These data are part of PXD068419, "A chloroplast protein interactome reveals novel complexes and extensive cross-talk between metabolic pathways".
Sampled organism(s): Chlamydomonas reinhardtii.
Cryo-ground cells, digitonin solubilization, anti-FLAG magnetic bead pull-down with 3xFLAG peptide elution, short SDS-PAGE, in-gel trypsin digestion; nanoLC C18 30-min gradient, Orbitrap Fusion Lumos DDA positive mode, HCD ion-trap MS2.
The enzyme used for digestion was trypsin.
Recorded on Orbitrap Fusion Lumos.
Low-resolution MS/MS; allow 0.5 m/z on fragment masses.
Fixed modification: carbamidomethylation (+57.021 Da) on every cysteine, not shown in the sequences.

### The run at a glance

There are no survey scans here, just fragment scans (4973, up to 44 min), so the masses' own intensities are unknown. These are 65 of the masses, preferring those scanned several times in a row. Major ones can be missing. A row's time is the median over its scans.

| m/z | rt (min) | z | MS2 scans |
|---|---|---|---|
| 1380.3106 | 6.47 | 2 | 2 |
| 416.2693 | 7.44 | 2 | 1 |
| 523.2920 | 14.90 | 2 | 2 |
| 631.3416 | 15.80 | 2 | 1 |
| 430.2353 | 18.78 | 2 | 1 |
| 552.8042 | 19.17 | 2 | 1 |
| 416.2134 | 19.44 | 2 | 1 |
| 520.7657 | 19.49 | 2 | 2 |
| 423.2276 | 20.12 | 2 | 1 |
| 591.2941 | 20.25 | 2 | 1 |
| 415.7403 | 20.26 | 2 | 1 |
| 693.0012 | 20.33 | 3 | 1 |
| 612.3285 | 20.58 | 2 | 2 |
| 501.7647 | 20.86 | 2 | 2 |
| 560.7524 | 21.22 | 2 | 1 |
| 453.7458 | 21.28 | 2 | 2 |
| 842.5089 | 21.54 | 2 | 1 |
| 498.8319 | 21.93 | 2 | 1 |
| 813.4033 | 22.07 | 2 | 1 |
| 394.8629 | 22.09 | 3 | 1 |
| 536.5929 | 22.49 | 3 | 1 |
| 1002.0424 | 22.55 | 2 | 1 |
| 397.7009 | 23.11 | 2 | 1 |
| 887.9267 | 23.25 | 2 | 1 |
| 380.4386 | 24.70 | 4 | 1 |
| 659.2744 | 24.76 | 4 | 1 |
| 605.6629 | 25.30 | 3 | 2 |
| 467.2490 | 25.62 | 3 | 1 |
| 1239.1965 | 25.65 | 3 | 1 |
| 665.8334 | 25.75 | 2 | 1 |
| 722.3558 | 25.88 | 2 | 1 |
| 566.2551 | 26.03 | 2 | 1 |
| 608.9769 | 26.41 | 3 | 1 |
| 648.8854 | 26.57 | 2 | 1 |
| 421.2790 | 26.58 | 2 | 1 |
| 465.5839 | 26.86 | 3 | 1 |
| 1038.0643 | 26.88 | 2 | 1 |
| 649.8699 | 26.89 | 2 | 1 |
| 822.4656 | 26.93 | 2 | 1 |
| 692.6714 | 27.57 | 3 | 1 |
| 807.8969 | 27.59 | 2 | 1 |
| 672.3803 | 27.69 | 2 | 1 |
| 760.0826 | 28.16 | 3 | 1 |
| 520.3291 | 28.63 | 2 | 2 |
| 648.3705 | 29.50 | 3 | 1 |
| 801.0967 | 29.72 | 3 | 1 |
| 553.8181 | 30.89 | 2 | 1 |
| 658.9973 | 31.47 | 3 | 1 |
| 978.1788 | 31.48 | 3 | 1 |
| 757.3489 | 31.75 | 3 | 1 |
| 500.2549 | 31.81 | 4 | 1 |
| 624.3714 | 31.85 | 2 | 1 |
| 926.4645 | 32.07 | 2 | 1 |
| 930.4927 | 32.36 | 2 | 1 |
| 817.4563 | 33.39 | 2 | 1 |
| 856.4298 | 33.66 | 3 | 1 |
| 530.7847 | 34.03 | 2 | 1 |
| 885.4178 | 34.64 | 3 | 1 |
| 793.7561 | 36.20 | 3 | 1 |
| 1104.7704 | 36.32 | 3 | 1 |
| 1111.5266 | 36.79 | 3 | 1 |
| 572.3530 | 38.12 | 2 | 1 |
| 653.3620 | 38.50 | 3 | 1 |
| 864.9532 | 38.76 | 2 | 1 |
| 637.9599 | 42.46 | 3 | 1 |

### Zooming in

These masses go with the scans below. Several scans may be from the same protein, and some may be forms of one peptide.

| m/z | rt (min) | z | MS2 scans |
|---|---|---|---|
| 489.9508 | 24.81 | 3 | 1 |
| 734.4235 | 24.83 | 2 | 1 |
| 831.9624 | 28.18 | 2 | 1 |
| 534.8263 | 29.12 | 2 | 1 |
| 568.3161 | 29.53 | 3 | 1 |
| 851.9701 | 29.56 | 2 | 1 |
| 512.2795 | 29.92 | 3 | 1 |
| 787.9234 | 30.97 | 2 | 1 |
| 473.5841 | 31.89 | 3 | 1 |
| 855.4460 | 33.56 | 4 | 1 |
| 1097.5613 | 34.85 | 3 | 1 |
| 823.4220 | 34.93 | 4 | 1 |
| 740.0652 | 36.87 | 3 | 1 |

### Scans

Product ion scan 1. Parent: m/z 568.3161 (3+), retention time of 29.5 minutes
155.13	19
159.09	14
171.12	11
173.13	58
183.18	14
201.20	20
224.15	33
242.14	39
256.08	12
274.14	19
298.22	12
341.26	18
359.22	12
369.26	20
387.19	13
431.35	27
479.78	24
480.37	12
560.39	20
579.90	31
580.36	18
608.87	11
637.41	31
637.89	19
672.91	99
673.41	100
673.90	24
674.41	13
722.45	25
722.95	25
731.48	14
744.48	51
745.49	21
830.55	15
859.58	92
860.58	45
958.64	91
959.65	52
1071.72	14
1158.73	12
Likeliest peptide: ASTVADSIVDALEKRK
Match probability: 99%
Protein: Small ribosomal subunit protein uS3c (rps3, Q08365)
Explained peaks:
431.35 → y3
560.39 → y4
673.41 → y5
744.48 → y6
859.58 → y7
958.64 → y8
479.78 → y8 2+
1071.72 → y9
1158.73 → y10
579.90 → y10 2+
387.19 → y10 3+
672.91 → y12 2+
722.45 → y13 2+
159.09 → b2
359.22 → b4
242.14 → b3-H2O
341.26 → b4-H2O
860.58 → y7 M+1
959.65 → y8 M+1

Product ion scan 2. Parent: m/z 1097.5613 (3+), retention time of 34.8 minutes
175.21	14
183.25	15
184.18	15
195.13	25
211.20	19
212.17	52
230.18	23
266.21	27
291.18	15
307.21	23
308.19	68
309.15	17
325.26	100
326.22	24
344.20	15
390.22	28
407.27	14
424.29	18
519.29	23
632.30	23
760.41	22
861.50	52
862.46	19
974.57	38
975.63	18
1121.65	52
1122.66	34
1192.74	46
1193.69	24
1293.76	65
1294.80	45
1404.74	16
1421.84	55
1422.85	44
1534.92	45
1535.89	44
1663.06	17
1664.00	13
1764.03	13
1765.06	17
Likeliest peptide: NPLVNNDFENAEGLTKLQTAFLTQIESQR
Match probability: 99%
Protein: Small ribosomal subunit protein uS3c (rps3, Q08365)
Explained peaks:
175.21 → y1
390.22 → y3
519.29 → y4
632.30 → y5
760.41 → y6
861.50 → y7
974.57 → y8
1121.65 → y9
1192.74 → y10
1293.76 → y11
1421.84 → y12
1534.92 → y13
1663.06 → y14
1764.03 → y15
212.17 → b2
325.26 → b3
424.29 → b4
1404.74 → y12-NH3
195.13 → b2-NH3
307.21 → b3-H2O
308.19 → b3-NH3
407.27 → b4-NH3
184.18 → a2
862.46 → y7 M+1
975.63 → y8 M+1
1122.66 → y9 M+1
1193.69 → y10 M+1
1294.80 → y11 M+1
1422.85 → y12 M+1
1535.89 → y13 M+1
1664.00 → y14 M+1
1765.06 → y15 M+1

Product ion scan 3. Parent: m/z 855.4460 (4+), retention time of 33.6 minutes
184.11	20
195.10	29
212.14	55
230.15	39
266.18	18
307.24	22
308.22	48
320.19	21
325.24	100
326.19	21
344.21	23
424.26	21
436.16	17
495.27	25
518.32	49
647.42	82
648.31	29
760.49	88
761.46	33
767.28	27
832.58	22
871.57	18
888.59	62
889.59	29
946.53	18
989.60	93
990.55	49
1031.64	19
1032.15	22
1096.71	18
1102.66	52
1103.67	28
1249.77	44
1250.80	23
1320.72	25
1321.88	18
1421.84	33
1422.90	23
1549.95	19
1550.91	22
Against scan 2, the neutral mass is about 128.09 Da heavier. Recurring here: scan 2's b2, b3 and b4. Moved by the same mass: scan 2's y3 to 518.32 (y4 here), y4 to 647.42 (y5 here), y5 to 760.49 (y6 here), y6 to 888.59 (y7 here), y7 to 989.60 (y8 here).
Likeliest peptide: NPLVNNDFENAEGLTKLQTAFLTQIESQRK
Match probability: 99%
Protein: Small ribosomal subunit protein uS3c (rps3, Q08365)
Explained peaks:
518.32 → y4
647.42 → y5
760.49 → y6
888.59 → y7
989.60 → y8
495.27 → y8 2+
1102.66 → y9
1249.77 → y10
1320.72 → y11
1421.84 → y12
1549.95 → y13
946.53 → y16 2+
1031.64 → y18 2+
212.14 → b2
325.24 → b3
424.26 → b4
767.28 → b7
871.57 → y7-NH3
195.10 → b2-NH3
307.24 → b3-H2O
308.22 → b3-NH3
184.11 → a2
648.31 → y5 M+1
761.46 → y6 M+1
889.59 → y7 M+1
990.55 → y8 M+1
1103.67 → y9 M+1
1250.80 → y10 M+1
1321.88 → y11 M+1
1422.90 → y12 M+1

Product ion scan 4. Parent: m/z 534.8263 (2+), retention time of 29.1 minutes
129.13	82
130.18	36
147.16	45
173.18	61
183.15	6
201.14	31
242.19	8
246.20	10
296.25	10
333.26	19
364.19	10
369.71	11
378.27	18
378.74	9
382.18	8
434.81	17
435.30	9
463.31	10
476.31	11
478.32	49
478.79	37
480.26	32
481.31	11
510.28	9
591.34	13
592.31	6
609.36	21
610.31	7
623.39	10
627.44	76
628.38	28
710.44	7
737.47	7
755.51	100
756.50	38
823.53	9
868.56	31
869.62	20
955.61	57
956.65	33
Likeliest peptide: ISIKFFSVK
Match probability: 99%
Protein: Small ribosomal subunit protein uS3c (rps3, Q08365)
Explained peaks:
147.16 → y1
246.20 → y2
333.26 → y3
480.26 → y4
627.44 → y5
755.51 → y6
378.27 → y6 2+
868.56 → y7
434.81 → y7 2+
955.61 → y8
478.32 → y8 2+
201.14 → b2
823.53 → b7
129.13 → y1-H2O
463.31 → y4-NH3
609.36 → y5-H2O
737.47 → y6-H2O
183.15 → b2-H2O
296.25 → b3-H2O
173.18 → a2
481.31 → y4 M+1
628.38 → y5 M+1
756.50 → y6 M+1
869.62 → y7 M+1
956.65 → y8 M+1

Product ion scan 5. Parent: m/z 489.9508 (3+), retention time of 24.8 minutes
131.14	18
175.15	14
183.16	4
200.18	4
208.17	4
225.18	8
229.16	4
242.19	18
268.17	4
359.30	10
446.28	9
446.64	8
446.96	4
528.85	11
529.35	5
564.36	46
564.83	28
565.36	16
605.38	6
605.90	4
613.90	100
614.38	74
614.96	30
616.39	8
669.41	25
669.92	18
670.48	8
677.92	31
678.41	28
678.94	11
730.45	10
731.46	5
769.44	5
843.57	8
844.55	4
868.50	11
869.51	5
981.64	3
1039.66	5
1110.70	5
Likeliest peptide: IQVAGRLNGAEIAR
Match probability: 99%
Protein: Small ribosomal subunit protein uS3c (rps3, Q08365)
Explained peaks:
175.15 → y1
359.30 → y3
616.39 → y6
730.45 → y7
843.57 → y8
528.85 → y10 2+
564.36 → y11 2+
613.90 → y12 2+
677.92 → y13 2+
242.19 → b2
229.16 → y2-NH3
981.64 → y9-H2O
1039.66 → y10-NH3
1110.70 → y11-NH3
225.18 → b2-NH3
446.28 → b9-H2O 2+ or y13-H2O 3+
731.46 → y7 M+1
844.55 → y8 M+1

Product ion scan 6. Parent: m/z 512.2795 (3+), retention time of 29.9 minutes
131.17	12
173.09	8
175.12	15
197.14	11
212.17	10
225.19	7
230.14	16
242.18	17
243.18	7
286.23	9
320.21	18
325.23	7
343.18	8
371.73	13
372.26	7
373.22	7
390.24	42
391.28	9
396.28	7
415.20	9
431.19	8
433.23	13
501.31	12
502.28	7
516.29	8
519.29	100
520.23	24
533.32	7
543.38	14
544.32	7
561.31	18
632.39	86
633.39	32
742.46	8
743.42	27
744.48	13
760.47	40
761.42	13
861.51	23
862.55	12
Compared with scan 2, the neutral mass is about 1755.85 Da lighter. Recurring here: scan 2's y1, y3, y4, y5, y6 and y7.
Likeliest peptide: LQTAFLTQIESQR
Match probability: 99%
Protein: Small ribosomal subunit protein uS3c (rps3, Q08365)
Explained peaks:
175.12 → y1
390.24 → y3
519.29 → y4
632.39 → y5
760.47 → y6
861.51 → y7
431.19 → y7 2+
242.18 → b2
343.18 → b3
286.23 → y2-NH3
501.31 → y4-H2O
742.46 → y6-H2O
743.42 → y6-NH3
371.73 → y6-H2O 2+
225.19 → b2-NH3
325.23 → b3-H2O
396.28 → b4-H2O
543.38 → b5-H2O
533.32 → a5
561.31 → b5 or y9 2+
391.28 → y3 M+1
520.23 → y4 M+1
633.39 → y5 M+1
744.48 → y6-NH3 M+1
761.42 → y6 M+1
862.55 → y7 M+1

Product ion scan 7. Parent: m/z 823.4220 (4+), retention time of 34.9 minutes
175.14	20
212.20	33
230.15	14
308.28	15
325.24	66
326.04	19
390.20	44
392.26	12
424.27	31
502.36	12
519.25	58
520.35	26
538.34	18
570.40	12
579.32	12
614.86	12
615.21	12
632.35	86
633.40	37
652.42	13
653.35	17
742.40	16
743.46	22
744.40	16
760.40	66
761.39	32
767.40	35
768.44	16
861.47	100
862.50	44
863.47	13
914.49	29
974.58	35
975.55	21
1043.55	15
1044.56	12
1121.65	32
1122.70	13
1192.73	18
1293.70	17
Same neutral mass as scan 2, at another charge and at about the same time. Shared peaks include scan 2's y4, y5, y6, y7, y8, y9, y10 and y11.
Likeliest peptide: NPLVNNDFENAEGLTKLQTAFLTQIESQR
Match probability: 98%
Protein: Small ribosomal subunit protein uS3c (rps3, Q08365)
Explained peaks:
175.14 → y1
390.20 → y3
519.25 → y4
632.35 → y5
760.40 → y6
861.47 → y7
974.58 → y8
1121.65 → y9
1192.73 → y10
1293.70 → y11
212.20 → b2
325.24 → b3
424.27 → b4
538.34 → b5
652.42 → b6
767.40 → b7
914.49 → b8
1043.55 → b9
579.32 → b10 2+
614.86 → b11 2+
742.40 → y6-H2O
743.46 → y6-NH3
308.28 → b3-NH3
633.40 → y5 M+1
761.39 → y6 M+1
768.44 → b7 M+1
862.50 → y7 M+1
975.55 → y8 M+1
1044.56 → b9 M+1
1122.70 → y9 M+1

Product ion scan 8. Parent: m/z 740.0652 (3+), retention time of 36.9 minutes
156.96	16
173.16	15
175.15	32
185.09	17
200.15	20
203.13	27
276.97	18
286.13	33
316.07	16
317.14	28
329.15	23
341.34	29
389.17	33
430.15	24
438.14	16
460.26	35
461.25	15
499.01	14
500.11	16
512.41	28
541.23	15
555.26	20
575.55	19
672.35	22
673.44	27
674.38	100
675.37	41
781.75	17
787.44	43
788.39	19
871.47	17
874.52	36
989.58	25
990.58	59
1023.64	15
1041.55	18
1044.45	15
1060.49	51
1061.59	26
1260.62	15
Likeliest peptide: TTNLLEKASTVADSIVDALEK
Match probability: 99%
Protein: Small ribosomal subunit protein uS3c (rps3, Q08365)
Explained peaks:
389.17 → y3
460.26 → y4
674.38 → y6
787.44 → y7
874.52 → y8
989.58 → y9
1060.49 → y10
1260.62 → y12
203.13 → b2
317.14 → b3
430.15 → b4
672.35 → b6
871.47 → b8
185.09 → b2-H2O
1041.55 → b10-H2O
175.15 → a2
675.37 → y6 M+1
788.39 → y7 M+1
1061.59 → y10 M+1

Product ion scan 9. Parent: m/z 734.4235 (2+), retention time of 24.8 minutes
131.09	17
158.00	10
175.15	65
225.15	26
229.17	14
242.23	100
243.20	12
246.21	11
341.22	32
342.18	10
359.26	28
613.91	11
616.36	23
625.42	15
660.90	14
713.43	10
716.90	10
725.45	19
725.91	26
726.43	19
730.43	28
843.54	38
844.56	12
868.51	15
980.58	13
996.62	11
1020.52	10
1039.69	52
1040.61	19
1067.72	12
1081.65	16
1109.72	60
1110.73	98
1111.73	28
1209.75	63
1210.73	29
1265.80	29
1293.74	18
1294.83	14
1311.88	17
The same neutral mass as scan 5, in a different charge state and at about the same time. The peaks in common include scan 5's b2, y1, y3, y6, y7, y8 and y12 2+.
Likeliest peptide: IQVAGRLNGAEIAR
Match probability: 99%
Protein: Small ribosomal subunit protein uS3c (rps3, Q08365)
Explained peaks:
175.15 → y1
246.21 → y2
359.26 → y3
616.36 → y6
730.43 → y7
843.54 → y8
613.91 → y12 2+
242.23 → b2
341.22 → b3
625.42 → b6
980.58 → b10
1109.72 → b11
1293.74 → b13
229.17 → y2-NH3
713.43 → y7-NH3
1209.75 → y12-NH3
225.15 → b2-NH3
1081.65 → a11
1265.80 → a13
725.45 → precursor-H2O 2+
844.56 → y8 M+1
1210.73 → y12-NH3 M+1
1294.83 → b13 M+1

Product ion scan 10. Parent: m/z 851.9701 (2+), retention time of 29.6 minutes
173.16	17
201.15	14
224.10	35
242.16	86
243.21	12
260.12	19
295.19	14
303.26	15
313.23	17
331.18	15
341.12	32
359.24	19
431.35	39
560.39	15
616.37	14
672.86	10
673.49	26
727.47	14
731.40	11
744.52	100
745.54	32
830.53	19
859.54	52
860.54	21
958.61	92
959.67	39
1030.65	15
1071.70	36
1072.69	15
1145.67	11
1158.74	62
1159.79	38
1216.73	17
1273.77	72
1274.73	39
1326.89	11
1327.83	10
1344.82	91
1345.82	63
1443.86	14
The same neutral mass as scan 1, in a different charge state and at about the same time. Recurring here: scan 1's y4, y5, y6, y7, y8, y9, y10 and y12 2+.
Likeliest peptide: ASTVADSIVDALEKRK
Match probability: 99%
Protein: Small ribosomal subunit protein uS3c (rps3, Q08365)
Explained peaks:
303.26 → y2
431.35 → y3
560.39 → y4
673.49 → y5
744.52 → y6
859.54 → y7
958.61 → y8
1071.70 → y9
1158.74 → y10
1273.77 → y11
1344.82 → y12
672.86 → y12 2+
1443.86 → y13
260.12 → b3
359.24 → b4
1030.65 → b11
242.16 → b3-H2O
331.18 → a4
727.47 → y6-NH3 or b8-H2O
745.54 → y6 M+1
860.54 → y7 M+1
959.67 → y8 M+1
1072.69 → y9 M+1
1159.79 → y10 M+1
1274.73 → y11 M+1
1345.82 → y12 M+1

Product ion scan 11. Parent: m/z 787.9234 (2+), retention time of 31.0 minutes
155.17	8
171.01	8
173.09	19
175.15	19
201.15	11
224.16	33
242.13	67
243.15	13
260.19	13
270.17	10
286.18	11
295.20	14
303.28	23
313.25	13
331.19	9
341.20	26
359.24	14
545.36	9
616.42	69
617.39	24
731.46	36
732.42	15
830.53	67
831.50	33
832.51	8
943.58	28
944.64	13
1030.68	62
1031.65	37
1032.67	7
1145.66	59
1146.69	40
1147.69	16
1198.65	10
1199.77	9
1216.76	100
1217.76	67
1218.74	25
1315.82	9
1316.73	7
Compared with scan 10, the neutral mass is about 128.09 Da lighter. The peaks in common include that scan's b3 and b4. Moved by the same mass: scan 10's y2 to 175.15 (y1 here), y3 to 303.28 (y2 here), y6 to 616.42 (y5 here), y7 to 731.46 (y6 here), y8 to 830.53 (y7 here).
Likeliest peptide: ASTVADSIVDALEKR
Match probability: 99%
Protein: Small ribosomal subunit protein uS3c (rps3, Q08365)
Explained peaks:
175.15 → y1
303.28 → y2
616.42 → y5
731.46 → y6
830.53 → y7
943.58 → y8
1030.68 → y9
1145.66 → y10
1216.76 → y11
1315.82 → y12
260.19 → b3
359.24 → b4
286.18 → y2-NH3
1198.65 → y11-H2O
242.13 → b3-H2O
341.20 → b4-H2O
331.19 → a4
545.36 → b6 or y4
617.39 → y5 M+1
732.42 → y6 M+1
831.50 → y7 M+1
944.64 → y8 M+1
1031.65 → y9 M+1
1146.69 → y10 M+1
1217.76 → y11 M+1
1316.73 → y12 M+1

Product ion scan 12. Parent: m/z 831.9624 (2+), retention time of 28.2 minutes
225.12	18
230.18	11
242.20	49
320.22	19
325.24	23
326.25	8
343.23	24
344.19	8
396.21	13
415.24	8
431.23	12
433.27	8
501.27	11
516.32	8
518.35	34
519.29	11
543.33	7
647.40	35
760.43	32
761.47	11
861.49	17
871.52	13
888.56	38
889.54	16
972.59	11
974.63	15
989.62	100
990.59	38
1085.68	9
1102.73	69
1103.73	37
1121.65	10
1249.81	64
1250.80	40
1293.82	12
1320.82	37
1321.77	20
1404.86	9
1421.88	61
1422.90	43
Compared with scan 6, the neutral mass is about 128.09 Da heavier. Shared peaks include that scan's b2 and b3. Moved by the same mass: that scan's y3 to 518.35 (y4 here), y4 to 647.40 (y5 here), y5 to 760.43 (y6 here), y6 to 888.56 (y7 here), y7 to 989.62 (y8 here).
Likeliest peptide: LQTAFLTQIESQRK
Match probability: 99%
Protein: Small ribosomal subunit protein uS3c (rps3, Q08365)
Explained peaks:
431.23 → y3
518.35 → y4
647.40 → y5
760.43 → y6
888.56 → y7
989.62 → y8
1102.73 → y9
1249.81 → y10
1320.82 → y11
1421.88 → y12
242.20 → b2
343.23 → b3
501.27 → y4-NH3
871.52 → y7-NH3
972.59 → y8-NH3
1085.68 → y9-NH3
1404.86 → y12-NH3
225.12 → b2-NH3
325.24 → b3-H2O
396.21 → b4-H2O
543.33 → b5-H2O
519.29 → y4 M+1
761.47 → y6 M+1
889.54 → y7 M+1
990.59 → y8 M+1
1103.73 → y9 M+1
1250.80 → y10 M+1
1321.77 → y11 M+1
1422.90 → y12 M+1

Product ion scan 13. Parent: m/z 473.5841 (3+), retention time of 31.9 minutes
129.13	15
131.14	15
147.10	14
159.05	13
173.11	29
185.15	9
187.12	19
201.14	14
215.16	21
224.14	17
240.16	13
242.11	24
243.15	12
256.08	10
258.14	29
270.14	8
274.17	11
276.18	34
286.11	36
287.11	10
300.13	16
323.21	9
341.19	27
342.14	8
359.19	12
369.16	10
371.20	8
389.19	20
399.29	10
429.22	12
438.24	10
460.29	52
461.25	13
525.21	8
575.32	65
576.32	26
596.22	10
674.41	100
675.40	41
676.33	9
Relative to scan 11, this peptide measures about 156.10 Da lighter. The peaks in common include that scan's b4. Moved by the same mass: that scan's y2 to 147.10 (y1 here), y5 to 460.29 (y4 here), y6 to 575.32 (y5 here), y7 to 674.41 (y6 here).
Likeliest peptide: ASTVADSIVDALEK
Match probability: 99%
Protein: Small ribosomal subunit protein uS3c (rps3, Q08365)
Explained peaks:
147.10 → y1
276.18 → y2
389.19 → y3
460.29 → y4
575.32 → y5
674.41 → y6
438.24 → y8 2+
159.05 → b2
359.19 → b4
129.13 → y1-H2O
258.14 → y2-H2O
371.20 → y3-H2O
242.11 → b3-H2O
341.19 → b4-H2O
461.25 → y4 M+1
576.32 → y5 M+1
675.40 → y6 M+1

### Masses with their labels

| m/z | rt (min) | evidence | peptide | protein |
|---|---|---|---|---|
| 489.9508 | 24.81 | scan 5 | IQVAGRLNGAEIAR | rps3 |
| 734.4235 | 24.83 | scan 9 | IQVAGRLNGAEIAR | rps3 |
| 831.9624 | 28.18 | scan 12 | LQTAFLTQIESQRK | rps3 |
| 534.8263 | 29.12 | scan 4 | ISIKFFSVK | rps3 |
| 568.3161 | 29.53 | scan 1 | ASTVADSIVDALEKRK | rps3 |
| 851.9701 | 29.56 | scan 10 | ASTVADSIVDALEKRK | rps3 |
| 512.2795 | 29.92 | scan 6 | LQTAFLTQIESQR | rps3 |
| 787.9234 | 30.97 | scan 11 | ASTVADSIVDALEKR | rps3 |
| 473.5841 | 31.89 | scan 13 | ASTVADSIVDALEK | rps3 |
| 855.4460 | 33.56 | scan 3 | NPLVNNDFENAEGLTKLQTAFLTQIESQRK | rps3 |
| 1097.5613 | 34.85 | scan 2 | NPLVNNDFENAEGLTKLQTAFLTQIESQR | rps3 |
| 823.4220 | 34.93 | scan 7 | NPLVNNDFENAEGLTKLQTAFLTQIESQR | rps3 |
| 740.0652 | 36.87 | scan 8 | TTNLLEKASTVADSIVDALEK | rps3 |

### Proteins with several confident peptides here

- Scans 1, 2, 3, 4, 5, 6, 7, 8, 9, 10, 11, 12 and 13: 10 peptides of Small ribosomal subunit protein uS3c (rps3, Q08365). These scans cover residues 555-584, 596-627 and 654-667 of its 712 residues.